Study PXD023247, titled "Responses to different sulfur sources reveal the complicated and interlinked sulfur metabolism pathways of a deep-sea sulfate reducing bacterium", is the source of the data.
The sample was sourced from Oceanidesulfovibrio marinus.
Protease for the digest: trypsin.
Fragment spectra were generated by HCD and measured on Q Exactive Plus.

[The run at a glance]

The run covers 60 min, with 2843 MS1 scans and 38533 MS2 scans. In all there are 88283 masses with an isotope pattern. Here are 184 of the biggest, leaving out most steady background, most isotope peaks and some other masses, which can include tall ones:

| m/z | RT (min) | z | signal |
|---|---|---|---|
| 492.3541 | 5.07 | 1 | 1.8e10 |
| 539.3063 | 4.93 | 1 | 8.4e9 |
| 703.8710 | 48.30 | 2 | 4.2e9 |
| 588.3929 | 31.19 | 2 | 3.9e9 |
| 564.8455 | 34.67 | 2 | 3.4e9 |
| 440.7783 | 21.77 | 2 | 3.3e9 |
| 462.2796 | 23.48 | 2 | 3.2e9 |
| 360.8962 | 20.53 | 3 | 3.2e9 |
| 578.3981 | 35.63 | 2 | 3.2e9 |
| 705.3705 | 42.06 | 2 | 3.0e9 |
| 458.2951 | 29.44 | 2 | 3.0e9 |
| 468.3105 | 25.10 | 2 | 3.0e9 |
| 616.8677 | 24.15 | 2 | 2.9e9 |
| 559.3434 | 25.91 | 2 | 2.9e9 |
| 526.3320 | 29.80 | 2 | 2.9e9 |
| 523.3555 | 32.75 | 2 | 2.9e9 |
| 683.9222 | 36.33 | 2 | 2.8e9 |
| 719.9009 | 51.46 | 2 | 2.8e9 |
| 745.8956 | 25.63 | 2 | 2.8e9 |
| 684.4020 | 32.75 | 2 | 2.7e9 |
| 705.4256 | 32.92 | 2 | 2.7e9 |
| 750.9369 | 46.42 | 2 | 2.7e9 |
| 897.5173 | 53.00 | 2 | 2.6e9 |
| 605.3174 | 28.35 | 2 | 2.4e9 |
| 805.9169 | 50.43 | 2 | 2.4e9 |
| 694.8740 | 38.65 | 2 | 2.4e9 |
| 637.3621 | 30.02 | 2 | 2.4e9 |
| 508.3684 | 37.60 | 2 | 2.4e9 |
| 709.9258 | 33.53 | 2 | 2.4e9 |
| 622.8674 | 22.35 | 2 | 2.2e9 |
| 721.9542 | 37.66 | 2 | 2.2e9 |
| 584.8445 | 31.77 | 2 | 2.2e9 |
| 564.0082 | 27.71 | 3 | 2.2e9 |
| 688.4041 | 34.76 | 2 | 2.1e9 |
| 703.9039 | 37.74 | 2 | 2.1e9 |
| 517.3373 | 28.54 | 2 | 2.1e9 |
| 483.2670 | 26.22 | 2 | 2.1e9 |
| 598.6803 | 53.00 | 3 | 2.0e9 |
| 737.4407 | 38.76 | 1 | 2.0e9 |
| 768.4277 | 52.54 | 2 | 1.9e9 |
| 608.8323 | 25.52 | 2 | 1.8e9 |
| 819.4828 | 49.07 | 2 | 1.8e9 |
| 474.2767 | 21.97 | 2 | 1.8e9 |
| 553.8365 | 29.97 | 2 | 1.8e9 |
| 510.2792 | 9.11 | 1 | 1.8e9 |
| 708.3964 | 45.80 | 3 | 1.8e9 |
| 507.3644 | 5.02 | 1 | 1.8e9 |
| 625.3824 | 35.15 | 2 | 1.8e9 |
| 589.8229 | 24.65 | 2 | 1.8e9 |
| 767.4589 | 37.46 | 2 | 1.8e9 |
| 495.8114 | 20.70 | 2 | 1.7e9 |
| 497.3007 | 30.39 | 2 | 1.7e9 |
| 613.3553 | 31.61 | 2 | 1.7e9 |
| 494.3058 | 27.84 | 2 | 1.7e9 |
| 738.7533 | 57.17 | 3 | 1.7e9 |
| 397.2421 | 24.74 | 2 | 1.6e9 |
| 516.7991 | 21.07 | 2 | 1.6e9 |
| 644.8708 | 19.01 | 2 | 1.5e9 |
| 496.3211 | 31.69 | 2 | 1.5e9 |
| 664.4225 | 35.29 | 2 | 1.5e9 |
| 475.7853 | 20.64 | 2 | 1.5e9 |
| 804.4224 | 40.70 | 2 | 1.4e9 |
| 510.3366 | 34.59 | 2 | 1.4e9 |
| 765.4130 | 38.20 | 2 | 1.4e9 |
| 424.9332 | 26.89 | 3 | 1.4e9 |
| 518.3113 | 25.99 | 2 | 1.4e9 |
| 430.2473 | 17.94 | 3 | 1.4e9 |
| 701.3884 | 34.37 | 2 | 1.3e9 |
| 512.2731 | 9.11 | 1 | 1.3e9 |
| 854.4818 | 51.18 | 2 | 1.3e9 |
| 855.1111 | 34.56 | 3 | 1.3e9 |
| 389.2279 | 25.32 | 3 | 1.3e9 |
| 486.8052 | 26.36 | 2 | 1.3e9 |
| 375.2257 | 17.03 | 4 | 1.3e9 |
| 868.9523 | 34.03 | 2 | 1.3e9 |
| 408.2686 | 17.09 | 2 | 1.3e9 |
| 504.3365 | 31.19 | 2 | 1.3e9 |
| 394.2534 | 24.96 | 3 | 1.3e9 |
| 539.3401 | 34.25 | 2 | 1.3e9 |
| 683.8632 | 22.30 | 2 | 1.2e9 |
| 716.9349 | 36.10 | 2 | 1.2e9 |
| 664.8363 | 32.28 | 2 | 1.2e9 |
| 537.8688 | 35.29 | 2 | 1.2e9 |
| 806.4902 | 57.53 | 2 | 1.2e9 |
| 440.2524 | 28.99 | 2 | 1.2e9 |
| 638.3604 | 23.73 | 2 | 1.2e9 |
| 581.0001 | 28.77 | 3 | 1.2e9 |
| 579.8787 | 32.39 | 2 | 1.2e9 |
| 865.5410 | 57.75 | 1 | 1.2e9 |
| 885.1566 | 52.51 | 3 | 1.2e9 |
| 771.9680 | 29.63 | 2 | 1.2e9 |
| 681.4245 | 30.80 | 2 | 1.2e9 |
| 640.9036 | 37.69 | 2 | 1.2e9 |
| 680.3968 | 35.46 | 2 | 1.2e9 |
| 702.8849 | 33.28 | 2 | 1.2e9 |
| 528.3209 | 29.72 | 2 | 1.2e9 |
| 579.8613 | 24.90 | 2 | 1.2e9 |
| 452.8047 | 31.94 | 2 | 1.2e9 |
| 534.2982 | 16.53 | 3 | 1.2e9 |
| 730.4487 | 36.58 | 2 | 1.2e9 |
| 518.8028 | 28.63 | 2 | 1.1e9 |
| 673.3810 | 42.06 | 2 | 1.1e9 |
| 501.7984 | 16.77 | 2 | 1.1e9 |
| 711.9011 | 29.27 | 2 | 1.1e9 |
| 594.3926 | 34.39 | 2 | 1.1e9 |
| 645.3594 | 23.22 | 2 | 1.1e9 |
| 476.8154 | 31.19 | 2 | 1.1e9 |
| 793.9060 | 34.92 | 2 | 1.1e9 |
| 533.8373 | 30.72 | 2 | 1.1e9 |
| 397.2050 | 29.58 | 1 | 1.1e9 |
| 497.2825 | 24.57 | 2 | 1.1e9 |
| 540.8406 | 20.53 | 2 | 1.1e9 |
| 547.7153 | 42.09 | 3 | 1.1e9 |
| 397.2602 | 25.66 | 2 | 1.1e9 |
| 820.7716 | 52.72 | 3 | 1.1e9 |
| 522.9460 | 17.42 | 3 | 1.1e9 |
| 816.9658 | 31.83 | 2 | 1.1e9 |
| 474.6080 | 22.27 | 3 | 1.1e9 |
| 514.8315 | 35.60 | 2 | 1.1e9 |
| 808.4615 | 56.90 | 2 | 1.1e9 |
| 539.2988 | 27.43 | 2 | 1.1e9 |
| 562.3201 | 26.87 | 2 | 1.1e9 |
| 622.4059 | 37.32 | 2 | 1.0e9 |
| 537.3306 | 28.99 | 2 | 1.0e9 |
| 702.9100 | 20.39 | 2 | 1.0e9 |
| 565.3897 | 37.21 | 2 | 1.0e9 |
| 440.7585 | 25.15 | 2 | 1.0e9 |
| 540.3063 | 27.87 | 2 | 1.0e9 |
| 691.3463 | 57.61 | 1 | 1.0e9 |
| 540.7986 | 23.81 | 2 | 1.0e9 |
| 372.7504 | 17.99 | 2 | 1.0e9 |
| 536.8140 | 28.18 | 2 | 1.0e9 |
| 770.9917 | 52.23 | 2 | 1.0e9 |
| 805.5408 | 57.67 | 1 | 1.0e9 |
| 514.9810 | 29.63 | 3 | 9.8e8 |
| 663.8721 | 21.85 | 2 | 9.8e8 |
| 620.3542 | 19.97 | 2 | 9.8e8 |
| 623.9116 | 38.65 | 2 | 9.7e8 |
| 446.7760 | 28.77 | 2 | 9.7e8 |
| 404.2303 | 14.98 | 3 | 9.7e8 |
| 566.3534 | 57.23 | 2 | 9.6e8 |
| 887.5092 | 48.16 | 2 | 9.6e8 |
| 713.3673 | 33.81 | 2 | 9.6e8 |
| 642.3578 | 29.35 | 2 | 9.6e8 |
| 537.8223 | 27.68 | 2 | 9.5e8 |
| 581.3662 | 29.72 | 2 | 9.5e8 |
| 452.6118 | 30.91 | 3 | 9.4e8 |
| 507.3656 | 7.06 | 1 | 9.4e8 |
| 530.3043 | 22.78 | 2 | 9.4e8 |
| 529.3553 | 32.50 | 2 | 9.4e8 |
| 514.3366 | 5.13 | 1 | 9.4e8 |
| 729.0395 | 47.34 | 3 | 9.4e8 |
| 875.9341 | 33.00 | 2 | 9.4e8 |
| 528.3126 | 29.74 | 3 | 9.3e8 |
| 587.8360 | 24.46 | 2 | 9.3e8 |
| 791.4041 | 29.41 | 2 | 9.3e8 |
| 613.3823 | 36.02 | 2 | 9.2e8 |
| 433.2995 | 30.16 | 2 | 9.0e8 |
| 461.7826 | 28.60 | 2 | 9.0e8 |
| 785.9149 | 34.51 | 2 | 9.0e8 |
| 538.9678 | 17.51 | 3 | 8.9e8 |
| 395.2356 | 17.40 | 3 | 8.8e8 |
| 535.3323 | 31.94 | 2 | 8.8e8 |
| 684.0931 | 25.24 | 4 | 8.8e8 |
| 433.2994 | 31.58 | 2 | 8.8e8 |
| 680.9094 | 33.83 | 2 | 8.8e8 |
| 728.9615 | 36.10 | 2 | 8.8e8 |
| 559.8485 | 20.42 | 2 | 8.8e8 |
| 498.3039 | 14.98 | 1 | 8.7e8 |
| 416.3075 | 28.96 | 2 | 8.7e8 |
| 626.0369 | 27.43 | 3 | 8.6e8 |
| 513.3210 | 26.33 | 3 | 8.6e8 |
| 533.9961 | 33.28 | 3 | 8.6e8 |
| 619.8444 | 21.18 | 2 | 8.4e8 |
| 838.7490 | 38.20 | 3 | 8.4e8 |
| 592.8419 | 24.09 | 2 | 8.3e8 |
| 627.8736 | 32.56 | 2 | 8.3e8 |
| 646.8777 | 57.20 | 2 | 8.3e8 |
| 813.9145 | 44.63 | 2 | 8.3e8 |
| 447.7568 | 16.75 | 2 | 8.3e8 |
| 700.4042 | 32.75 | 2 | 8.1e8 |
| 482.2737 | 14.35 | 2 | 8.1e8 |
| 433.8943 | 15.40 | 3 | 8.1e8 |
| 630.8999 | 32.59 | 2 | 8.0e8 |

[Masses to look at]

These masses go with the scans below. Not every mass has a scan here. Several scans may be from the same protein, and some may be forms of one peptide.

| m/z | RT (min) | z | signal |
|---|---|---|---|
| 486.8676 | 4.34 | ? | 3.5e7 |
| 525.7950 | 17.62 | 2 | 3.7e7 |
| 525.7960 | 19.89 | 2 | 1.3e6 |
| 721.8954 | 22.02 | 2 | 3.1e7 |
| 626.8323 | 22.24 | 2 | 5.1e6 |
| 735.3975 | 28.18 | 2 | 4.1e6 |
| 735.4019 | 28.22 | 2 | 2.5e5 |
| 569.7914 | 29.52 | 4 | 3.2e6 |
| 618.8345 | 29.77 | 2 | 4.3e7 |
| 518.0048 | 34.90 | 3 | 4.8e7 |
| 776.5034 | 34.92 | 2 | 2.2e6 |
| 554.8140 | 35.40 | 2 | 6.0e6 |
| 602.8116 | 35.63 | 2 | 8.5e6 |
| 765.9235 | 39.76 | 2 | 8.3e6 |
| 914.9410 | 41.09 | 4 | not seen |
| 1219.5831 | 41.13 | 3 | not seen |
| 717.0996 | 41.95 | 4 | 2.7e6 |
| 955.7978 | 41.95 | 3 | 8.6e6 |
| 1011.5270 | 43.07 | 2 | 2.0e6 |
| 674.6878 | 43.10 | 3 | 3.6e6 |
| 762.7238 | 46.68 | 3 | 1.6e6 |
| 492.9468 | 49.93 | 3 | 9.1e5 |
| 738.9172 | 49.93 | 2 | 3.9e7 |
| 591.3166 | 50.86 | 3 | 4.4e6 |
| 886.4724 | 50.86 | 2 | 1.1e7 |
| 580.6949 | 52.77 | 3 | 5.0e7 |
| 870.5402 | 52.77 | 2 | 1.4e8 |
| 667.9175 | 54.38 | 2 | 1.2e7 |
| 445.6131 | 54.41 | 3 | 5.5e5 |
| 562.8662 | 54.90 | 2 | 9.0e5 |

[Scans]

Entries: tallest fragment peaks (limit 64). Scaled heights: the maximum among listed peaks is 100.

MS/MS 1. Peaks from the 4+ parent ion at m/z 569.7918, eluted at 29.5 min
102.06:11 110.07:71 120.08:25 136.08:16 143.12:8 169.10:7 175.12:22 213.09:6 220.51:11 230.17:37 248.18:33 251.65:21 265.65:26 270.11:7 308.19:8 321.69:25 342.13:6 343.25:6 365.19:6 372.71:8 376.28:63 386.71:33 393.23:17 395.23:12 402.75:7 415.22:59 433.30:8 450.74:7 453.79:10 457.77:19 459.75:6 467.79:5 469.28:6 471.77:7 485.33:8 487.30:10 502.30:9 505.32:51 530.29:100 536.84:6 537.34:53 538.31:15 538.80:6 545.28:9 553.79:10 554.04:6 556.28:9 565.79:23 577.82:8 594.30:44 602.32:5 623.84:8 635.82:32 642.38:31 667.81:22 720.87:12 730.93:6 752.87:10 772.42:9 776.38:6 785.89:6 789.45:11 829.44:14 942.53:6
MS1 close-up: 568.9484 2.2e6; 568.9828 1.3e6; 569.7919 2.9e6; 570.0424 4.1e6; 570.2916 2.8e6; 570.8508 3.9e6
Best candidate: (+229.16)-YHIEGIM(+15.99)GPDEFHEK(+229.16)
Match probability: 99%
From: Beta-phosphoglucomutase (DQK91_13155, A0A6P1ZF19)
Peaks accounted for: [(102.06, "E immonium"), (110.07, "H immonium"), (120.08, "F immonium"), (136.08, "Y immonium"), (213.09, "internal-PD"), (230.17, "cleaved tag"), (265.65, "b2^2+"), (270.11, "internal-GPD"), (321.69, "y3^2+"), (342.13, "internal-PDE"), (376.28, "y1"), (386.71, "b4^2+"), (393.23, "b1"), (395.23, "y4^2+"), (415.22, "b5^2+"), (450.74, "y5-H2O^2+"), (459.75, "y5^2+"), (471.77, "b6^2+"), (487.30, "y2-H2O"), (502.30, "a2"), (505.32, "y2"), (530.29, "b2"), (545.28, "b7^2+"), (553.79, "p-CH4SO^4+"), (554.04, "p-CH4SO^4+ isotope"), (565.79, "y7^2+"), (594.30, "y8^2+"), (635.82, "y9-CH4SO^2+"), (642.38, "y3"), (667.81, "y9^2+"), (720.87, "y11-CH4SO^2+"), (752.87, "y11^2+"), (772.42, "b4"), (789.45, "y4"), (829.44, "b5"), (942.53, "b6")]

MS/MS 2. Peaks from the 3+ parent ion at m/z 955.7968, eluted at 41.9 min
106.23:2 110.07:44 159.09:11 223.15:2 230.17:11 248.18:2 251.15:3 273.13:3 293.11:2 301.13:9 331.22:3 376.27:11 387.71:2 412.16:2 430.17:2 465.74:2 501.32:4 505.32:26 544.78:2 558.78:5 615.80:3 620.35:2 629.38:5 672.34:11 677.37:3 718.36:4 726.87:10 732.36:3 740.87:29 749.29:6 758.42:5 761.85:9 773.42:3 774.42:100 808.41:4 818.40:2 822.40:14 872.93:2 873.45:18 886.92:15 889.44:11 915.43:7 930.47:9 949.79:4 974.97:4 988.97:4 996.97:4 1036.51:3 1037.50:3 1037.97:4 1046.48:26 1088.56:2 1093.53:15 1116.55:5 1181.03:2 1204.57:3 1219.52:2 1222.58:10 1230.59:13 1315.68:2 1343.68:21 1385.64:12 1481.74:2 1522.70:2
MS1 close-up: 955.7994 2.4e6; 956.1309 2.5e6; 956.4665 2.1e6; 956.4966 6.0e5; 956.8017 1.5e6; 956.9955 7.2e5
Best candidate: (+229.16)-TGLQEDGWNLHYEGFDPGDEK(+229.16)
Match probability: 99%
From: Beta-phosphoglucomutase (DQK91_13155, A0A6P1ZF19)
Peaks accounted for: [(110.07, "H immonium"), (159.09, "W immonium"), (223.15, "internal-LH-CO"), (230.17, "cleaved tag"), (251.15, "internal-LH"), (273.13, "internal-WN-CO"), (293.11, "internal-YE"), (301.13, "internal-WN"), (331.22, "b1"), (376.27, "y1"), (387.71, "y5^2+"), (412.16, "internal-HYE-H2O"), (430.17, "internal-HYE"), (501.32, "b3"), (505.32, "y2"), (620.35, "y3"), (629.38, "b4"), (677.37, "y4"), (732.36, "b11-NH3^2+"), (740.87, "b11^2+"), (758.42, "b5"), (761.85, "y11^2+"), (774.42, "y5"), (818.40, "y12^2+"), (822.40, "b12^2+"), (873.45, "b6"), (886.92, "b13^2+"), (889.44, "y6"), (915.43, "b14^2+"), (930.47, "b7"), (949.79, "p-H2O^3+"), (988.97, "b15^2+"), (996.97, "y15^2+"), (1036.51, "y7"), (1037.97, "b16-NH3^2+"), (1046.48, "b16^2+"), (1088.56, "a8"), (1093.53, "y8"), (1116.55, "b8"), (1181.03, "b19^2+"), (1204.57, "y9-H2O"), (1222.58, "y9"), (1230.59, "b9"), (1315.68, "a10"), (1343.68, "b10"), (1385.64, "y10"), (1522.70, "y11")]

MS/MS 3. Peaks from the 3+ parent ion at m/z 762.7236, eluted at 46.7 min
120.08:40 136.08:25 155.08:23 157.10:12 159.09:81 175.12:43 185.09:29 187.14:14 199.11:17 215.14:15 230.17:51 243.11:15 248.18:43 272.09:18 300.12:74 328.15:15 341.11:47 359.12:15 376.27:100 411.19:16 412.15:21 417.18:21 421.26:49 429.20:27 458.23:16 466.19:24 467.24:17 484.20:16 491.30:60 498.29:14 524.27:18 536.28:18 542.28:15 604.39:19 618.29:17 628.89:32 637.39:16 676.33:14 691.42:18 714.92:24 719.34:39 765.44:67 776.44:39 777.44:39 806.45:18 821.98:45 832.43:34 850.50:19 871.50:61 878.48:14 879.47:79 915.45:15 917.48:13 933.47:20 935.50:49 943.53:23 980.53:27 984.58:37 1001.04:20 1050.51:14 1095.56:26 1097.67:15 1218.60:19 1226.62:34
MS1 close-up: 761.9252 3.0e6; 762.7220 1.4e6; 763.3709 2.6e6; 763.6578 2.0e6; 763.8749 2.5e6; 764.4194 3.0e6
Best candidate: (+229.16)-IAFTDTGPGFDEDSLDK(+229.16)
Match probability: 99%
From: histidine kinase (DQK91_04280, A0A6P1ZKK6)
Peaks accounted for: [(120.08, "F immonium"), (230.17, "cleaved tag"), (376.27, "y1"), (417.18, "internal-PGFD"), (491.30, "y2"), (604.39, "y3"), (676.33, "y10^2+"), (691.42, "y4"), (777.44, "b5"), (806.45, "y5"), (878.48, "b6"), (917.48, "b7-H2O"), (935.50, "b7"), (1050.51, "y7")]

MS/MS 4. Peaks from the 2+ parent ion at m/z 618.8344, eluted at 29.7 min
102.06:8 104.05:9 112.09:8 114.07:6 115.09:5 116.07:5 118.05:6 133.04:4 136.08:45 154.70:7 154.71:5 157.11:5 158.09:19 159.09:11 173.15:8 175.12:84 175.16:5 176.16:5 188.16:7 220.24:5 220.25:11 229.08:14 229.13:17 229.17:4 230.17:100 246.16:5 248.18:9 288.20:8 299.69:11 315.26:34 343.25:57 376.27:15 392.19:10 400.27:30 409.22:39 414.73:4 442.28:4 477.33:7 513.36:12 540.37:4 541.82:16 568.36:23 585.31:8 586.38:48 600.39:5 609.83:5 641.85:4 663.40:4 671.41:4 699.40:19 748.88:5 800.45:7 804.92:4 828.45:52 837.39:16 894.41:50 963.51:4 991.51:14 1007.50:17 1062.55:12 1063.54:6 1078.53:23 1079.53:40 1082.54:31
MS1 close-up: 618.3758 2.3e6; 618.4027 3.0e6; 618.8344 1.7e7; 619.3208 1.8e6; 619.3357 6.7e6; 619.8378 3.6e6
Best candidate: (+229.16)-LGPAMEYAR
Match probability: 99%
From: Beta-phosphoglucomutase (DQK91_13155, A0A6P1ZF19)
Peaks accounted for: [(102.06, "E immonium"), (104.05, "M immonium"), (112.09, "R-NH3 immonium"), (136.08, "Y immonium"), (157.11, "y1-H2O"), (158.09, "y1-NH3"), (175.12, "y1"), (229.13, "y2-NH3"), (230.17, "cleaved tag"), (246.16, "y2"), (315.26, "a1"), (343.25, "b1"), (392.19, "y3-NH3"), (400.27, "b2"), (409.22, "y3"), (540.37, "a4"), (568.36, "b4"), (609.83, "p-H2O^2+"), (671.41, "a5"), (699.40, "b5"), (800.45, "a6"), (828.45, "b6"), (837.39, "y7"), (894.41, "y8"), (963.51, "a7"), (991.51, "b7"), (1062.55, "b8")]

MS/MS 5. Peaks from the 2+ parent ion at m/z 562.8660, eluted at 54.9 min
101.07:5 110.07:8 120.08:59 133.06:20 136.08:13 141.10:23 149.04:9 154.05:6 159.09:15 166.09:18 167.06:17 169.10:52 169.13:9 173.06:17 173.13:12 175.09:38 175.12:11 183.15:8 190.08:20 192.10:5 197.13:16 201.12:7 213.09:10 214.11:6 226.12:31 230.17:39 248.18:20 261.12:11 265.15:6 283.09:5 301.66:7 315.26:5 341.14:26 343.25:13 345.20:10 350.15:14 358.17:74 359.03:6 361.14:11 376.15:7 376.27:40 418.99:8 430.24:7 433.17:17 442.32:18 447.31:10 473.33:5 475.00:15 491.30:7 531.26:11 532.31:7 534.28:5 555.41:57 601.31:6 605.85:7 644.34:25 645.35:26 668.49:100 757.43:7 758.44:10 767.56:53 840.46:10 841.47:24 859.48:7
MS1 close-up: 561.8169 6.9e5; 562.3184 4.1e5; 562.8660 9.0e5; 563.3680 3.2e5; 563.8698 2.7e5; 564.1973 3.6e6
Best candidate: (+229.16)-IVLLVPAGN
Match probability: 99%
From: ABC transporter substrate-binding protein (E8L03_15610, A0ABX6NI63)
Peaks accounted for: [(133.06, "y1"), (173.06, "y2-NH3"), (190.08, "y2"), (226.12, "internal-PAG"), (230.17, "cleaved tag"), (261.12, "y3"), (315.26, "a1"), (341.14, "y4-NH3"), (343.25, "b1"), (358.17, "y4"), (442.32, "b2"), (555.41, "b3"), (668.49, "b4"), (767.56, "b5")]

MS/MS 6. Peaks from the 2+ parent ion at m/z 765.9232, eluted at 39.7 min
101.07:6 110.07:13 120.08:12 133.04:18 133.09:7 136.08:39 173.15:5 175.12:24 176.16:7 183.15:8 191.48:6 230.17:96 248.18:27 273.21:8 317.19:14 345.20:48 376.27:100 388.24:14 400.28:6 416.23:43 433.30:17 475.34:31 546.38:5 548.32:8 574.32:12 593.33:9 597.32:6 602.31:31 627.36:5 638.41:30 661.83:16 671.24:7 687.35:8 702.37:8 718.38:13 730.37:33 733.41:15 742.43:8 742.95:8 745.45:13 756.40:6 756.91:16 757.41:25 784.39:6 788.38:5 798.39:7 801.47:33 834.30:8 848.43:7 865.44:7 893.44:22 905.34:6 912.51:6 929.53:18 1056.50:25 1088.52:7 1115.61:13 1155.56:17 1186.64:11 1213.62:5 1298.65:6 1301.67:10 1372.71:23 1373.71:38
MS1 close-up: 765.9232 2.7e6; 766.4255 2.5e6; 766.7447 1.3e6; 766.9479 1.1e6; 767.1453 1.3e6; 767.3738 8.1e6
Best candidate: (+229.16)-DAWQYYVK(+229.16)
Match probability: 99%
From: Glycosyltransferase (E8L03_01585, A0ABX6NAS3)
Peaks accounted for: [(101.07, "Q immonium"), (136.08, "Y immonium"), (230.17, "cleaved tag"), (345.20, "b1"), (376.27, "y1"), (388.24, "a2"), (416.23, "b2"), (475.34, "y2"), (574.32, "a3"), (602.31, "b3"), (638.41, "y3"), (702.37, "a4"), (730.37, "b4"), (756.91, "p-H2O^2+"), (757.41, "p-NH3^2+"), (801.47, "y4"), (865.44, "a5"), (893.44, "b5"), (912.51, "y5-NH3"), (929.53, "y5"), (1056.50, "b6"), (1115.61, "y6"), (1155.56, "b7"), (1186.64, "y7")]

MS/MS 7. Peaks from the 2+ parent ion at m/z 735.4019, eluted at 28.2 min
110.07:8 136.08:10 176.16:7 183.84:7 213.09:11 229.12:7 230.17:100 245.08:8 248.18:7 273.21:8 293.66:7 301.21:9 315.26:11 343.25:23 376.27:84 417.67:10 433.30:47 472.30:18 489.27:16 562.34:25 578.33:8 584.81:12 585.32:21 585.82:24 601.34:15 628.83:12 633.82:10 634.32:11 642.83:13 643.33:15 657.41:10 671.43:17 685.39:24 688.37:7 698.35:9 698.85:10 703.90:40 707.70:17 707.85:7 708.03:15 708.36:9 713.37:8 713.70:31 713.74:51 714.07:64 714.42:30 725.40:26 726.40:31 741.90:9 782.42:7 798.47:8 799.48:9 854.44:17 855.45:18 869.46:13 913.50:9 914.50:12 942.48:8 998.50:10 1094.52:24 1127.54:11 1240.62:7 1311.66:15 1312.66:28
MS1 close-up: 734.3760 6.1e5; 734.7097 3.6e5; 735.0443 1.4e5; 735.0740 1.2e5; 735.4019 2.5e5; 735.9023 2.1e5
Best candidate: (+229.16)-LEESGFSDK(+229.16)
Match probability: 99%
From: Beta-phosphoglucomutase (DQK91_13155, A0A6P1ZF19)
Peaks accounted for: [(230.17, "cleaved tag"), (315.26, "a1"), (343.25, "b1"), (376.27, "y1"), (472.30, "b2"), (578.33, "y3"), (601.34, "b3"), (688.37, "b4"), (725.40, "y4"), (782.42, "y5"), (869.46, "y6"), (998.50, "y7"), (1094.52, "b8"), (1127.54, "y8")]

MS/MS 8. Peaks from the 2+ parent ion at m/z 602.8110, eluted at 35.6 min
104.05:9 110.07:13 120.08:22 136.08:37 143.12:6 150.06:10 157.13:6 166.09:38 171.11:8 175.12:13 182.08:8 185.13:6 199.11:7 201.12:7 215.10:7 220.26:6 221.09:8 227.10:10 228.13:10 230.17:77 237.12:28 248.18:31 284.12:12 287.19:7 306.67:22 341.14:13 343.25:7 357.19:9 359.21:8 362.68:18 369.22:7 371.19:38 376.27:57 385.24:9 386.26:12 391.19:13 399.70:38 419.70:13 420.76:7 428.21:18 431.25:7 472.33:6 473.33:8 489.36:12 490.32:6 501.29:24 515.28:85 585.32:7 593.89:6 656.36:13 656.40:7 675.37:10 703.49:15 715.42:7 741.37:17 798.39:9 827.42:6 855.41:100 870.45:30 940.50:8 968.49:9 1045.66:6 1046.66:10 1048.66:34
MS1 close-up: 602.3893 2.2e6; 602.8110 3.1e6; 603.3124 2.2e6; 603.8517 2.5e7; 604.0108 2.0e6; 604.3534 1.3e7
Best candidate: (+229.16)-GGGNPEGGLAF
Match probability: 99%
From: ABC transporter substrate-binding protein (E8L03_15610, A0ABX6NI63)
Peaks accounted for: [(120.08, "F immonium"), (166.09, "y1"), (228.13, "internal-GGL"), (230.17, "cleaved tag"), (237.12, "y2"), (284.12, "internal-PEG"), (287.19, "b1"), (341.14, "internal-NPE"), (515.28, "b4"), (741.37, "b6"), (798.39, "b7"), (827.42, "a8"), (855.41, "b8"), (940.50, "a9"), (968.49, "b9")]

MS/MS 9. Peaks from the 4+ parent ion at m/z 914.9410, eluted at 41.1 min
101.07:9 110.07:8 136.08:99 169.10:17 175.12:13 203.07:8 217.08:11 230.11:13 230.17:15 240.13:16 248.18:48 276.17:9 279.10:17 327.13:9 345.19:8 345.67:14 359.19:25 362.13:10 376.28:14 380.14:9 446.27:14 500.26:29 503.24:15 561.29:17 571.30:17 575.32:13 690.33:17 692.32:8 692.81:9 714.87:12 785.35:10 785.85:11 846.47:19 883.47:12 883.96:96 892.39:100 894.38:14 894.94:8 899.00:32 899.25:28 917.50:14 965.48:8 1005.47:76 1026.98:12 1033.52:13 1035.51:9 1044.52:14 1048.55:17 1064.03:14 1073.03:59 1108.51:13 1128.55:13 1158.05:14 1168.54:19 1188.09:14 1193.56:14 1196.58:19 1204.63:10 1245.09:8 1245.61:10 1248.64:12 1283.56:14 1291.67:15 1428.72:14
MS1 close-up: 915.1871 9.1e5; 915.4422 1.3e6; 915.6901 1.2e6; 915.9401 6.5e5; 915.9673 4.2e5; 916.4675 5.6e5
Best candidate: (+229.16)-EAMESDIYDTQGGTTTEGIHSGVMAGTIEAVTR
Match probability: 99%
From: Beta-phosphoglucomutase (DQK91_13155, A0A6P1ZF19)
Peaks accounted for: [(101.07, "Q immonium"), (110.07, "H immonium"), (136.08, "Y immonium"), (175.12, "y1"), (203.07, "internal-SD"), (217.08, "internal-ES"), (230.11, "internal-TQ"), (230.17, "cleaved tag"), (276.17, "y2"), (279.10, "internal-YD"), (362.13, "internal-YDT-H2O"), (380.14, "internal-YDT"), (446.27, "y4"), (561.29, "b3"), (575.32, "y5"), (690.33, "b4"), (714.87, "y14^2+"), (846.47, "y8"), (892.39, "b6"), (917.50, "y9"), (965.48, "y19^2+"), (1005.47, "b7"), (1035.51, "y21-H2O^2+"), (1044.52, "y21^2+"), (1048.55, "y10"), (1064.03, "y22-H2O^2+"), (1073.03, "y22^2+"), (1128.55, "y23-NH3^2+"), (1168.54, "b8"), (1204.63, "y12"), (1245.09, "y25^2+"), (1283.56, "b9"), (1291.67, "y13"), (1428.72, "y14")]

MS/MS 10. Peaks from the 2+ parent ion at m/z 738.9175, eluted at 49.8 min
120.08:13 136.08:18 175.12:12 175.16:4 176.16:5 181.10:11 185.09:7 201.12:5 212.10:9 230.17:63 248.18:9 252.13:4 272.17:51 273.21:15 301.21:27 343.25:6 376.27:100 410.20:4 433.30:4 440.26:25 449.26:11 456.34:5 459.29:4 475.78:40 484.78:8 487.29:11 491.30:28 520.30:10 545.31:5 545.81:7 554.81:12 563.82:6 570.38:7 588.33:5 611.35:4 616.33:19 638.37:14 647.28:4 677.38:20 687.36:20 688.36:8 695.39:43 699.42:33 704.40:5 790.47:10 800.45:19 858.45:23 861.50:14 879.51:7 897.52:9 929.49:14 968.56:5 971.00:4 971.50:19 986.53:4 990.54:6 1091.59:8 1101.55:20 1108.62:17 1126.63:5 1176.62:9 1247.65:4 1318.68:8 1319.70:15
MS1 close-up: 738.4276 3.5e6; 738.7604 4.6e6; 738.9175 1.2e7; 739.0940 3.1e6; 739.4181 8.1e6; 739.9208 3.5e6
Best candidate: (+229.16)-AWEALWDK(+229.16)
Match probability: 99%
From: Beta-phosphoglucomutase (DQK91_13155, A0A6P1ZF19)
Peaks accounted for: [(230.17, "cleaved tag"), (273.21, "a1"), (301.21, "b1"), (376.27, "y1"), (459.29, "a2"), (487.29, "b2"), (491.30, "y2"), (588.33, "a3"), (616.33, "b3"), (677.38, "y3"), (687.36, "b4"), (790.47, "y4"), (800.45, "b5"), (861.50, "y5"), (986.53, "b6"), (990.54, "y6"), (1101.55, "b7"), (1176.62, "y7")]

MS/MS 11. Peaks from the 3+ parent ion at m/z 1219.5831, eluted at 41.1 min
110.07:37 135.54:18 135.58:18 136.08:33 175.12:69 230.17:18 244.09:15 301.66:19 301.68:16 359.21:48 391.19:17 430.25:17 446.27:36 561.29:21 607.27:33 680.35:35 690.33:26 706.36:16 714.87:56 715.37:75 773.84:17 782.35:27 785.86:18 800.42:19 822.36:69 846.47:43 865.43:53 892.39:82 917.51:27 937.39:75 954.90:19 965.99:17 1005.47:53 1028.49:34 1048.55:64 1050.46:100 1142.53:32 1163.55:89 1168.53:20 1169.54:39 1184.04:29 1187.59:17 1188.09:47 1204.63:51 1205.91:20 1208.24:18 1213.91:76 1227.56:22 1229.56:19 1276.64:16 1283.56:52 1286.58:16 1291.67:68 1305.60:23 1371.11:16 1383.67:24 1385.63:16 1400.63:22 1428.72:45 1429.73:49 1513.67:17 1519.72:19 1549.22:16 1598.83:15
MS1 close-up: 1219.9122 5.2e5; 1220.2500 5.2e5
The same neutral mass as scan 9, at another charge and at about the same time. Recurring here: that scan's y4, y8, y9, y10, y12, y13, y14 and y14^2+.
Best candidate: (+229.16)-EAMESDIYDTQGGTTTEGIHSGVMAGTIEAVTR
Match probability: 99%
From: Beta-phosphoglucomutase (DQK91_13155, A0A6P1ZF19)
Peaks accounted for: [(110.07, "H immonium"), (136.08, "Y immonium"), (175.12, "y1"), (230.17, "cleaved tag"), (359.21, "b1"), (430.25, "b2"), (446.27, "y4"), (561.29, "b3"), (690.33, "b4"), (714.87, "y14^2+"), (715.37, "y14^2+ isotope"), (846.47, "y8"), (892.39, "b6"), (917.51, "y9"), (1005.47, "b7"), (1048.55, "y10"), (1168.53, "b8"), (1187.59, "y24^2+"), (1204.63, "y12"), (1213.91, "p-NH3^3+"), (1283.56, "b9"), (1291.67, "y13"), (1428.72, "y14"), (1429.73, "y14 isotope"), (1598.83, "y16")]

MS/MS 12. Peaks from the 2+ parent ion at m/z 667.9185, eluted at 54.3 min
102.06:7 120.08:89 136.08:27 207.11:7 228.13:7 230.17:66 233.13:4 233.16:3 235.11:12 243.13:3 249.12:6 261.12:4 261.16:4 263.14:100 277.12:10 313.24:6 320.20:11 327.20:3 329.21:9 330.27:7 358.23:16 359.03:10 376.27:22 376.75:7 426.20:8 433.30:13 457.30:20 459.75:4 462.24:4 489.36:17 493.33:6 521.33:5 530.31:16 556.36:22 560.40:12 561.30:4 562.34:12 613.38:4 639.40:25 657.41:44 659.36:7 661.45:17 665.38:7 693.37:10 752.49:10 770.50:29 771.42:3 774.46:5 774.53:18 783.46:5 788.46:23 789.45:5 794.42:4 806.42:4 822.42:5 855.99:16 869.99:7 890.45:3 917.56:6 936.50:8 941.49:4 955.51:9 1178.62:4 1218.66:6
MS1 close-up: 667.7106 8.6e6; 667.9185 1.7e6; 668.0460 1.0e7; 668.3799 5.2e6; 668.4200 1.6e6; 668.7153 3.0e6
Best candidate: SFLNVLTAIK(+229.16)
Match probability: 99%
From: Large ribosomal subunit protein uL10 (rplJ, A0ABX6NLF8)
Peaks accounted for: [(120.08, "F immonium"), (207.11, "a2"), (230.17, "cleaved tag"), (235.11, "b2"), (327.20, "internal-LNV"), (376.27, "y1"), (462.24, "b4"), (489.36, "y2"), (560.40, "y3"), (561.30, "b5"), (661.45, "y4"), (774.53, "y5")]

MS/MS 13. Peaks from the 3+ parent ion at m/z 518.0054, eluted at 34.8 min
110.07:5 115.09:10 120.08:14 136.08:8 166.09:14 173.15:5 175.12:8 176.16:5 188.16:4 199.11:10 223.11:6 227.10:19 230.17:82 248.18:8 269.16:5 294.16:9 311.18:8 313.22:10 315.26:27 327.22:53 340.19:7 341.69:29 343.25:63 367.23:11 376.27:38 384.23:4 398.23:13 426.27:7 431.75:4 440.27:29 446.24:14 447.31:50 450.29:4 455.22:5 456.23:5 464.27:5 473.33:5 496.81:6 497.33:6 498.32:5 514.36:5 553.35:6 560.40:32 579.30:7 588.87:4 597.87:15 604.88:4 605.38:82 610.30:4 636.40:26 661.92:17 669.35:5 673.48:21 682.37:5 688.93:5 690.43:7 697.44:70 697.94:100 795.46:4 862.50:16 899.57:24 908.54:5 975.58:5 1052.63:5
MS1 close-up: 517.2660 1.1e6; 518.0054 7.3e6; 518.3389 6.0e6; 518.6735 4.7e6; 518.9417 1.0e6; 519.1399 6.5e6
Best candidate: (+229.16)-LPGRPELLAK(+229.16)
Match probability: 99%
From: Large ribosomal subunit protein uL10 (rplJ, A0ABX6NLF8)
Peaks accounted for: [(199.11, "internal-PE-CO"), (227.10, "internal-PE"), (230.17, "cleaved tag"), (311.18, "internal-PGR"), (315.26, "a1"), (327.22, "b4^2+"), (340.19, "internal-PEL"), (343.25, "b1"), (367.23, "b5-NH3^2+"), (376.27, "y1"), (431.75, "b6-NH3^2+"), (440.27, "b6^2+"), (447.31, "y2"), (450.29, "y6^2+"), (496.81, "b7^2+"), (497.33, "b3"), (553.35, "b8^2+"), (560.40, "y3"), (588.87, "b9^2+"), (605.38, "y9^2+"), (636.40, "b4-NH3"), (673.48, "y4"), (862.50, "b6-NH3"), (899.57, "y6"), (975.58, "b7-NH3")]

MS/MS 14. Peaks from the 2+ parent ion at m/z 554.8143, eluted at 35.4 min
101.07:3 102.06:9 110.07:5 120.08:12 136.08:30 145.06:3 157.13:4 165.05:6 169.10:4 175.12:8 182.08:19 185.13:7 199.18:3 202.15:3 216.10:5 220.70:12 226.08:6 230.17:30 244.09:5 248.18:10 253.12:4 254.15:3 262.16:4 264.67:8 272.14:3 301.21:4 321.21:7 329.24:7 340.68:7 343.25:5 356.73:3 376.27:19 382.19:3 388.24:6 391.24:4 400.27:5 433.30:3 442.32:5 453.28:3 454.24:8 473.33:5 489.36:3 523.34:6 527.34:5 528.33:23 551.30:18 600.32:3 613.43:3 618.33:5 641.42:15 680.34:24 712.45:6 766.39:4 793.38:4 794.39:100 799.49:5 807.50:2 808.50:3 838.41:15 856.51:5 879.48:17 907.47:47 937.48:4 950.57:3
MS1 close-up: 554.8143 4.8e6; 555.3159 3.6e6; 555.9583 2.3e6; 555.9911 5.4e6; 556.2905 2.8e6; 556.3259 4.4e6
Best candidate: (+229.16)-GIQIASGAY
Match probability: 98%
From: Glycosyltransferase (E8L03_01585, A0ABX6NAS3)
Peaks accounted for: [(101.07, "Q immonium"), (136.08, "Y immonium"), (182.08, "y1"), (230.17, "cleaved tag"), (253.12, "y2"), (400.27, "b2"), (528.33, "b3"), (613.43, "a4"), (641.42, "b4"), (712.45, "b5"), (799.49, "b6"), (856.51, "b7")]

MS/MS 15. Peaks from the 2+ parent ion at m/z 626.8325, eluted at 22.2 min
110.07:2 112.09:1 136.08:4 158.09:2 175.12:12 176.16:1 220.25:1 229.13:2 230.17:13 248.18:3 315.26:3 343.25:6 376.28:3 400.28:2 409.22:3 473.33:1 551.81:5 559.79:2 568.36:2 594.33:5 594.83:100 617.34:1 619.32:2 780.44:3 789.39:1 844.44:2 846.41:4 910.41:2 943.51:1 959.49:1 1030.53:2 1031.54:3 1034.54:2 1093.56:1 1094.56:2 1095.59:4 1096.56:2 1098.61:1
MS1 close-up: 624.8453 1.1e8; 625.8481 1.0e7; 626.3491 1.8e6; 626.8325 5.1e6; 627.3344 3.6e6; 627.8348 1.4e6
Against scan 4, this peptide measures about 16.00 Da heavier. The peaks in common include scan 4's b1, b2, b4, y1 and y3. Shifted by that mass: that scan's b6 to 844.44, y8 to 910.41.
Best candidate: (+229.16)-LGPAM(+15.99)EYAR
Match probability: 99%
From: Beta-phosphoglucomutase (DQK91_13155, A0A6P1ZF19)
Peaks accounted for: [(112.09, "R-NH3 immonium"), (136.08, "Y immonium"), (158.09, "y1-NH3"), (175.12, "y1"), (229.13, "y2-NH3"), (230.17, "cleaved tag"), (315.26, "a1"), (343.25, "b1"), (400.28, "b2"), (409.22, "y3"), (568.36, "b4"), (594.83, "p-CH4SO^2+"), (780.44, "b6-CH4SO"), (789.39, "y7-CH4SO"), (844.44, "b6"), (846.41, "y8-CH4SO"), (910.41, "y8"), (943.51, "b7-CH4SO")]

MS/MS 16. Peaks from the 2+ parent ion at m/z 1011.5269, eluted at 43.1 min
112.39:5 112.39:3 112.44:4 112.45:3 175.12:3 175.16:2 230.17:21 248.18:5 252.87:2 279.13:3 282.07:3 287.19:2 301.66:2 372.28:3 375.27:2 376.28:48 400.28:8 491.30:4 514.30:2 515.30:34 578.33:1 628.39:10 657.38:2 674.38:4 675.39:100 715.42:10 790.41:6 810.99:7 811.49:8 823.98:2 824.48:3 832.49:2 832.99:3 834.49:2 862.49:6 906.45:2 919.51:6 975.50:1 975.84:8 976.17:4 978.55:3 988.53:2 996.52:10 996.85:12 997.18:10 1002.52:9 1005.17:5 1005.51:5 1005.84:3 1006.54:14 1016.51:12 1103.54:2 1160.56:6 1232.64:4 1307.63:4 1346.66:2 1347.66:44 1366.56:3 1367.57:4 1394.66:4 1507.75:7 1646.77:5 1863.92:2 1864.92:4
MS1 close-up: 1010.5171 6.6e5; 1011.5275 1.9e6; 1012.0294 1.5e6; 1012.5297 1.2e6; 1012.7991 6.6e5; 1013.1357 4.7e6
Best candidate: (+229.16)-GIDLSFGSPEDPSDK(+229.16)
Match probability: 99%
From: Beta-phosphoglucomutase (DQK91_13155, A0A6P1ZF19)
Peaks accounted for: [(230.17, "cleaved tag"), (287.19, "b1"), (372.28, "a2"), (376.28, "y1"), (400.28, "b2"), (491.30, "y2"), (515.30, "b3"), (578.33, "y3"), (628.39, "b4"), (657.38, "y4-H2O"), (675.39, "y4"), (715.42, "b5"), (790.41, "y5"), (834.49, "a6"), (862.49, "b6"), (919.51, "b7"), (978.55, "a8"), (988.53, "b8-H2O"), (1002.52, "p-H2O^2+"), (1006.54, "b8"), (1016.51, "y7"), (1103.54, "y8"), (1160.56, "y9"), (1232.64, "b10"), (1307.63, "y10"), (1347.66, "b11"), (1394.66, "y11"), (1507.75, "y12"), (1646.77, "b14")]

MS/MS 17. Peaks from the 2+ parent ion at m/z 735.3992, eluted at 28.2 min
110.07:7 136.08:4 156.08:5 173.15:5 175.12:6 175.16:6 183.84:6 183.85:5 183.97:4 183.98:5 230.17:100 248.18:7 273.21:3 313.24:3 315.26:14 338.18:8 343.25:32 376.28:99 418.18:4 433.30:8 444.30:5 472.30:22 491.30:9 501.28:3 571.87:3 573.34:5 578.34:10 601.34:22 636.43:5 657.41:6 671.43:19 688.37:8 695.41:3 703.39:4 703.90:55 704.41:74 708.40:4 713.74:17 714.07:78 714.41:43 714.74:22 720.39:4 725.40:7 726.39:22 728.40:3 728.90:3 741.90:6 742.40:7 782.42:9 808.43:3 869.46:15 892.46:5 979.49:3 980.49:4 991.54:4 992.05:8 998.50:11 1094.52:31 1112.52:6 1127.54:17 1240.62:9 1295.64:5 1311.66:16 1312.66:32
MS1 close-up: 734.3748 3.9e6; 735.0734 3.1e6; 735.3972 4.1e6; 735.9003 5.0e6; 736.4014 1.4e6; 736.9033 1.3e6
Same precursor as scan 7 and at about the same time. Recurring here: that scan's b8, y1, y3, y4, y5, y6, y7 and y8.
Best candidate: (+229.16)-LEESGFSDK(+229.16)
Match probability: 99%
From: Beta-phosphoglucomutase (DQK91_13155, A0A6P1ZF19)
Peaks accounted for: [(230.17, "cleaved tag"), (315.26, "a1"), (343.25, "b1"), (376.28, "y1"), (444.30, "a2"), (472.30, "b2"), (491.30, "y2"), (573.34, "a3"), (578.34, "y3"), (601.34, "b3"), (688.37, "b4"), (725.40, "y4"), (726.39, "p-H2O^2+"), (782.42, "y5"), (869.46, "y6"), (892.46, "b6"), (979.49, "b7"), (980.49, "y7-H2O"), (998.50, "y7"), (1094.52, "b8"), (1127.54, "y8")]

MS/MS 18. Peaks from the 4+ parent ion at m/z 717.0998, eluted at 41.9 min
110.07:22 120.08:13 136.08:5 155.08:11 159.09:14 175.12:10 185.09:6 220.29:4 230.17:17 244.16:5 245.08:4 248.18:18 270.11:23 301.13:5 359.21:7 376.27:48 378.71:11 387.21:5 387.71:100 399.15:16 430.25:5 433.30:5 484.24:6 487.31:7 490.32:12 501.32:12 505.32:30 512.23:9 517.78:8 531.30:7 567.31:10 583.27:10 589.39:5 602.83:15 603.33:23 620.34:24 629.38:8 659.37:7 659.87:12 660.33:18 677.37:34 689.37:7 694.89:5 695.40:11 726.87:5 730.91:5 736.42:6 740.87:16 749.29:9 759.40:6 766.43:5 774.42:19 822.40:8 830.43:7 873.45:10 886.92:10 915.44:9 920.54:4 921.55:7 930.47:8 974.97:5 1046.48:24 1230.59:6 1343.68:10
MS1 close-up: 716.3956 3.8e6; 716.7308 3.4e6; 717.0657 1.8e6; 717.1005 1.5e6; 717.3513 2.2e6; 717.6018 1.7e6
Same neutral mass as scan 2, in a different charge state and at about the same time. The peaks in common include that scan's b14^2+, b16^2+, y1, y2, y3, y4, y5 and y5^2+.
Best candidate: (+229.16)-TGLQEDGWNLHYEGFDPGDEK(+229.16)
Match probability: 99%
From: Beta-phosphoglucomutase (DQK91_13155, A0A6P1ZF19)
Peaks accounted for: [(110.07, "H immonium"), (120.08, "F immonium"), (136.08, "Y immonium"), (155.08, "internal-PG"), (159.09, "W immonium"), (230.17, "cleaved tag"), (244.16, "y2-H2O^2+"), (245.08, "internal-ED"), (270.11, "internal-DPG"), (301.13, "internal-WN"), (376.27, "y1"), (378.71, "y5-H2O^2+"), (387.71, "y5^2+"), (399.15, "internal-PGDE"), (487.31, "y2-H2O"), (501.32, "b3"), (505.32, "y2"), (620.34, "y3"), (629.38, "b4"), (660.33, "y4-NH3"), (677.37, "y4"), (740.87, "b11^2+"), (774.42, "y5"), (822.40, "b12^2+"), (873.45, "b6"), (886.92, "b13^2+"), (915.44, "b14^2+"), (930.47, "b7"), (1046.48, "b16^2+"), (1230.59, "b9"), (1343.68, "b10")]

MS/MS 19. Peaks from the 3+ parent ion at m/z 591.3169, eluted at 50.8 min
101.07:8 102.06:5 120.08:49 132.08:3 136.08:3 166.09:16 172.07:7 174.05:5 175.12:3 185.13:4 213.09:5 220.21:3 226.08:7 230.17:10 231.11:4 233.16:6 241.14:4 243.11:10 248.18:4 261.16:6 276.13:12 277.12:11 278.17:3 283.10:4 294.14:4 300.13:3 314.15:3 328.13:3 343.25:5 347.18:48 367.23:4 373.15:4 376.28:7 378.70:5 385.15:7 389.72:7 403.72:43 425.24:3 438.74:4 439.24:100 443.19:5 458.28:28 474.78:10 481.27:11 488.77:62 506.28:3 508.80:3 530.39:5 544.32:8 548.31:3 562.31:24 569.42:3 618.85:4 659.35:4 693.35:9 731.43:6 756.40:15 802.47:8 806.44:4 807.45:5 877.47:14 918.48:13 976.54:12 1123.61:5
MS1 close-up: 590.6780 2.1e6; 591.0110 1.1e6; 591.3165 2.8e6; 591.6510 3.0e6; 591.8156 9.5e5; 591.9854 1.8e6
Best candidate: (+229.16)-HNPDLAVFLAGNQF
Match probability: 99%
From: ABC transporter substrate-binding protein (E8L03_15610, A0ABX6NI63)
Peaks accounted for: [(101.07, "Q immonium"), (120.08, "F immonium"), (166.09, "y1"), (172.07, "internal-GN"), (185.13, "internal-LA"), (213.09, "internal-PD"), (230.17, "cleaved tag"), (233.16, "internal-FL-CO"), (241.14, "b2^2+"), (243.11, "internal-NQ"), (261.16, "internal-FL"), (276.13, "y2-H2O"), (277.12, "y2-NH3"), (294.14, "y2"), (300.13, "internal-GNQ"), (347.18, "b4^2+"), (367.23, "b1"), (403.72, "b5^2+"), (439.24, "b6^2+"), (481.27, "b2"), (488.77, "b7^2+"), (562.31, "b8^2+"), (618.85, "b9^2+"), (693.35, "b4"), (806.44, "b5"), (877.47, "b6"), (976.54, "b7"), (1123.61, "b8")]

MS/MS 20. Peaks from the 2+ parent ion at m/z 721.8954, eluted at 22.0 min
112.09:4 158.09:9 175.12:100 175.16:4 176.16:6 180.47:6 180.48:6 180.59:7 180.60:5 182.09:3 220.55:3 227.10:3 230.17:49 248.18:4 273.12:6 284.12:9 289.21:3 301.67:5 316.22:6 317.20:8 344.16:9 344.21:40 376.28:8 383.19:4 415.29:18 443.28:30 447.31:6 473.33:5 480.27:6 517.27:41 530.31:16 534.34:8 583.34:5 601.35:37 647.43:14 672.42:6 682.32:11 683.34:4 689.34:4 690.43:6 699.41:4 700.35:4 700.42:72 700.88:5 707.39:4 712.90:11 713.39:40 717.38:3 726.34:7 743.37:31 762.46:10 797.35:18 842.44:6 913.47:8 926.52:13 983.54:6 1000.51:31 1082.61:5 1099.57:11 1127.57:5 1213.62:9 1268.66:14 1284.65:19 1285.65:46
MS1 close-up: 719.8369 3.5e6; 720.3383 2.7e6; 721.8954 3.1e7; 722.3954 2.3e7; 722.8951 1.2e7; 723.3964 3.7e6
Best candidate: (+229.16)-NVSAVPEGVADR
Match probability: 99%
From: CheW-like domain-containing protein (E8L03_09120, A0ABX6NET8)
Peaks accounted for: [(112.09, "R-NH3 immonium"), (158.09, "y1-NH3"), (175.12, "y1"), (227.10, "internal-PE"), (230.17, "cleaved tag"), (273.12, "y2-NH3"), (284.12, "internal-PEG"), (316.22, "a1"), (344.16, "y3-NH3"), (344.21, "b1"), (383.19, "internal-VPEG"), (415.29, "a2"), (443.28, "b2"), (517.27, "y5"), (530.31, "b3"), (583.34, "b4-H2O"), (601.35, "b4"), (672.42, "a5"), (700.42, "b5"), (713.39, "p-NH3^2+"), (726.34, "y7-NH3"), (743.37, "y7"), (842.44, "y8"), (913.47, "y9"), (926.52, "b7"), (983.54, "b8"), (1000.51, "y10"), (1082.61, "b9"), (1099.57, "y11"), (1268.66, "b11")]
Probable co-eluting peptide: (+229.16)-SYSDDISAK(+229.16), charge 2, m/z 722.39; its peaks: y1 376.28, y2 447.31, b2 480.27, y3 534.34, y4 647.43, b4 682.32, y5 762.46, b5 797.35, y8 1127.57

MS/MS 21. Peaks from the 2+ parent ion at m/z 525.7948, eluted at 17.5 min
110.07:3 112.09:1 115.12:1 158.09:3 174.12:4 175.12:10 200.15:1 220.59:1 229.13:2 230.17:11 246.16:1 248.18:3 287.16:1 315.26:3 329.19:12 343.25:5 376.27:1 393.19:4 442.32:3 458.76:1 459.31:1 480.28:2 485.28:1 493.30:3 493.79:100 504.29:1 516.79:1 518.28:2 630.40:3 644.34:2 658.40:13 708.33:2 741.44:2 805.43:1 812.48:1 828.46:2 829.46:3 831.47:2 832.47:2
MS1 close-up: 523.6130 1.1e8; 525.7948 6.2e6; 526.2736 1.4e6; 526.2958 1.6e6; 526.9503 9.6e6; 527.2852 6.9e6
Best candidate: (+229.16)-LVTDM(+15.99)AR
Match probability: 99%
From: Beta-phosphoglucomutase (DQK91_13155, A0A6P1ZF19)
Peaks accounted for: [(112.09, "R-NH3 immonium"), (158.09, "y1-NH3"), (175.12, "y1"), (229.13, "y2-NH3"), (230.17, "cleaved tag"), (246.16, "y2"), (315.26, "a1"), (329.19, "y3-CH4SO"), (343.25, "b1"), (393.19, "y3"), (442.32, "b2"), (493.79, "p-CH4SO^2+"), (516.79, "p-H2O^2+"), (630.40, "a4"), (644.34, "y6-CH4SO"), (658.40, "b4"), (708.33, "y6"), (741.44, "b5-CH4SO"), (805.43, "b5"), (812.48, "b6-CH4SO")]

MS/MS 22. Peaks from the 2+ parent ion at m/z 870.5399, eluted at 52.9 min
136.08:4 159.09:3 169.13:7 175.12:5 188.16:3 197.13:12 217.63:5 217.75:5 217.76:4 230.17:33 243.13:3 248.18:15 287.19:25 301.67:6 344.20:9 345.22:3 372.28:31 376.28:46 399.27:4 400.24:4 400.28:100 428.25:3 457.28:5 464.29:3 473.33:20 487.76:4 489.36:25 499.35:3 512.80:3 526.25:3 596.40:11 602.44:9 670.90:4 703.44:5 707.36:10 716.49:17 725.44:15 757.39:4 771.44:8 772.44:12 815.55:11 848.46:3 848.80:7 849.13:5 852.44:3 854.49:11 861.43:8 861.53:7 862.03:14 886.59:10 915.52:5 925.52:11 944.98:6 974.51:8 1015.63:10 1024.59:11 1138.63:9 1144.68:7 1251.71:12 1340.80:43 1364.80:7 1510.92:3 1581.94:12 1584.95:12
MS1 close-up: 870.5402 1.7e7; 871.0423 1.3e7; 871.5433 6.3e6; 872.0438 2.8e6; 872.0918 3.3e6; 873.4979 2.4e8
Best candidate: (+229.16)-GLPVEEAVNILK(+229.16)
Match probability: 99%
From: Large ribosomal subunit protein uL22 (rplV, A0A6P1ZEH5)
Peaks accounted for: [(169.13, "internal-PV-CO"), (197.13, "internal-PV"), (230.17, "cleaved tag"), (287.19, "b1"), (372.28, "a2"), (376.28, "y1"), (400.28, "b2"), (489.36, "y2"), (526.25, "internal-PVEEA"), (596.40, "b4"), (602.44, "y3"), (670.90, "y10^2+"), (716.49, "y4"), (725.44, "b5"), (815.55, "y5"), (854.49, "b6"), (861.53, "p-H2O^2+"), (862.03, "p-NH3^2+"), (886.59, "y6"), (925.52, "b7"), (1015.63, "y7"), (1024.59, "b8"), (1138.63, "b9"), (1144.68, "y8"), (1251.71, "b10"), (1340.80, "y10"), (1364.80, "b11")]

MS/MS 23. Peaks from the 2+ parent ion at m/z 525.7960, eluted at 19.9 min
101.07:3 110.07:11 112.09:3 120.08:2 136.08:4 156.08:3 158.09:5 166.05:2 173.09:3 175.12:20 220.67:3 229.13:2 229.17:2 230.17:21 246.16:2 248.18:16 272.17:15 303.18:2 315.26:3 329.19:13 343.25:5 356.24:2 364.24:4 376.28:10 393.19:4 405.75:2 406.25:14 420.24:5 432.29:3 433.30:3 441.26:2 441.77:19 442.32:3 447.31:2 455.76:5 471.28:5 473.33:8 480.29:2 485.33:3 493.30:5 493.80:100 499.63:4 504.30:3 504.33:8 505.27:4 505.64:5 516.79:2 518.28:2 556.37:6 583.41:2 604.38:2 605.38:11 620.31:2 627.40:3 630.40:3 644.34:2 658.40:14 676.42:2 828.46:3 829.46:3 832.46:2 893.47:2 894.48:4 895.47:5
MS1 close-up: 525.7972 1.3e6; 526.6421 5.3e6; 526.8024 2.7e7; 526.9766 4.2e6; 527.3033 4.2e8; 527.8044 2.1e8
Same precursor as scan 21, but 2 min later. Shared peaks include that scan's b1, b2, b4, y1, y2 and y3.
Best candidate: (+229.16)-LVTDM(+15.99)AR
Match probability: 90%
From: Beta-phosphoglucomutase (DQK91_13155, A0A6P1ZF19)
Peaks accounted for: [(112.09, "R-NH3 immonium"), (158.09, "y1-NH3"), (175.12, "y1"), (229.13, "y2-NH3"), (230.17, "cleaved tag"), (246.16, "y2"), (315.26, "a1"), (329.19, "y3-CH4SO"), (343.25, "b1"), (393.19, "y3"), (442.32, "b2"), (493.80, "p-CH4SO^2+"), (516.79, "p-H2O^2+"), (630.40, "a4"), (644.34, "y6-CH4SO"), (658.40, "b4")]

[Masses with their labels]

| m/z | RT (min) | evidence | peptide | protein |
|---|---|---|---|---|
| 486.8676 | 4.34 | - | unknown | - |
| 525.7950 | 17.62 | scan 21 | (+229.16)-LVTDM(+15.99)AR | Beta-phosphoglucomutase (A0A6P1ZF19) |
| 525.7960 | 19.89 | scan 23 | (+229.16)-LVTDM(+15.99)AR | Beta-phosphoglucomutase (A0A6P1ZF19) |
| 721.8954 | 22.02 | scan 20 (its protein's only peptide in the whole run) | (+229.16)-NVSAVPEGVADR | CheW-like domain-containing protein (A0ABX6NET8) (rests on one peptide) |
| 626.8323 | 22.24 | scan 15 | (+229.16)-LGPAM(+15.99)EYAR | Beta-phosphoglucomutase (A0A6P1ZF19) |
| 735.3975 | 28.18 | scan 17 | (+229.16)-LEESGFSDK(+229.16) | Beta-phosphoglucomutase (A0A6P1ZF19) |
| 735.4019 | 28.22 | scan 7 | (+229.16)-LEESGFSDK(+229.16) | Beta-phosphoglucomutase (A0A6P1ZF19) |
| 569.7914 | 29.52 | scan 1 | (+229.16)-YHIEGIM(+15.99)GPDEFHEK(+229.16) | Beta-phosphoglucomutase (A0A6P1ZF19) |
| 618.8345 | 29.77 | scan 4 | (+229.16)-LGPAMEYAR | Beta-phosphoglucomutase (A0A6P1ZF19) |
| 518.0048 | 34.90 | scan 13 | (+229.16)-LPGRPELLAK(+229.16) | rplJ |
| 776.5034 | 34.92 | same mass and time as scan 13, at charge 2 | (+229.16)-LPGRPELLAK(+229.16) | rplJ |
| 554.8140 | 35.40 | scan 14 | (+229.16)-GIQIASGAY | Glycosyltransferase (A0ABX6NAS3) |
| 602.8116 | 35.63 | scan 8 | (+229.16)-GGGNPEGGLAF | ABC transporter substrate-binding protein (A0ABX6NI63) |
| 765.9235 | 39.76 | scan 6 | (+229.16)-DAWQYYVK(+229.16) | Glycosyltransferase (A0ABX6NAS3) |
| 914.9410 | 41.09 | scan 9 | (+229.16)-EAMESDIYDTQGGTTTEGIHSGVMAGTIEAVTR | Beta-phosphoglucomutase (A0A6P1ZF19) |
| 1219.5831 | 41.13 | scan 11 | (+229.16)-EAMESDIYDTQGGTTTEGIHSGVMAGTIEAVTR | Beta-phosphoglucomutase (A0A6P1ZF19) |
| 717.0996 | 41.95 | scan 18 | (+229.16)-TGLQEDGWNLHYEGFDPGDEK(+229.16) | Beta-phosphoglucomutase (A0A6P1ZF19) |
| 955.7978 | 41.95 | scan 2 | (+229.16)-TGLQEDGWNLHYEGFDPGDEK(+229.16) | Beta-phosphoglucomutase (A0A6P1ZF19) |
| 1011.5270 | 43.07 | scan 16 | (+229.16)-GIDLSFGSPEDPSDK(+229.16) | Beta-phosphoglucomutase (A0A6P1ZF19) |
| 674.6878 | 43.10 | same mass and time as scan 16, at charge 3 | (+229.16)-GIDLSFGSPEDPSDK(+229.16) | Beta-phosphoglucomutase (A0A6P1ZF19) |
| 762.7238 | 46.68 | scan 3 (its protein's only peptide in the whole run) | (+229.16)-IAFTDTGPGFDEDSLDK(+229.16) | histidine kinase (A0A6P1ZKK6) (rests on one peptide) |
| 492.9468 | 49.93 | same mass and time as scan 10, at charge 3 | (+229.16)-AWEALWDK(+229.16) | Beta-phosphoglucomutase (A0A6P1ZF19) |
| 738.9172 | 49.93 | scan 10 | (+229.16)-AWEALWDK(+229.16) | Beta-phosphoglucomutase (A0A6P1ZF19) |
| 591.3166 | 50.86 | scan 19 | (+229.16)-HNPDLAVFLAGNQF | ABC transporter substrate-binding protein (A0ABX6NI63) |
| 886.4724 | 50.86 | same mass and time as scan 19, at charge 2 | (+229.16)-HNPDLAVFLAGNQF | ABC transporter substrate-binding protein (A0ABX6NI63) |
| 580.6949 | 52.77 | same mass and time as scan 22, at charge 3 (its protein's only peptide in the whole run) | (+229.16)-GLPVEEAVNILK(+229.16) | rplV (rests on one peptide) |
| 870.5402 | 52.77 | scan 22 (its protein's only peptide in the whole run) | (+229.16)-GLPVEEAVNILK(+229.16) | rplV (rests on one peptide) |
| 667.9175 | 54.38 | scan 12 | SFLNVLTAIK(+229.16) | rplJ |
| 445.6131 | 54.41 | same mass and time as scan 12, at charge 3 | SFLNVLTAIK(+229.16) | rplJ |
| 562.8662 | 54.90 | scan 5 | (+229.16)-IVLLVPAGN | ABC transporter substrate-binding protein (A0ABX6NI63) |

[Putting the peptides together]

- Scans 1, 2, 4, 7, 9, 10, 11, 15, 16, 17, 18, 21 and 23: 8 peptides of Beta-phosphoglucomutase (DQK91_13155, A0A6P1ZF19). These scans cover residues 77-91, 252-272, 486-492, 553-560, 641-649, 742-756, 799-807 and 949-981 of its 1059 residues.
- Scans 5, 8 and 19: 3 peptides of ABC transporter substrate-binding protein (E8L03_15610, A0ABX6NI63). These scans cover residues 22-35, 118-126 and 246-256 of its 277 residues.
- Scans 6 and 14: 2 peptides of Glycosyltransferase (E8L03_01585, A0ABX6NAS3). These scans cover residues 74-82 and 267-274 of its 319 residues.
- Scans 12 and 13: 2 peptides of Large ribosomal subunit protein uL10 (rplJ, A0ABX6NLF8). These scans cover residues 127-136 and 158-167 of its 173 residues.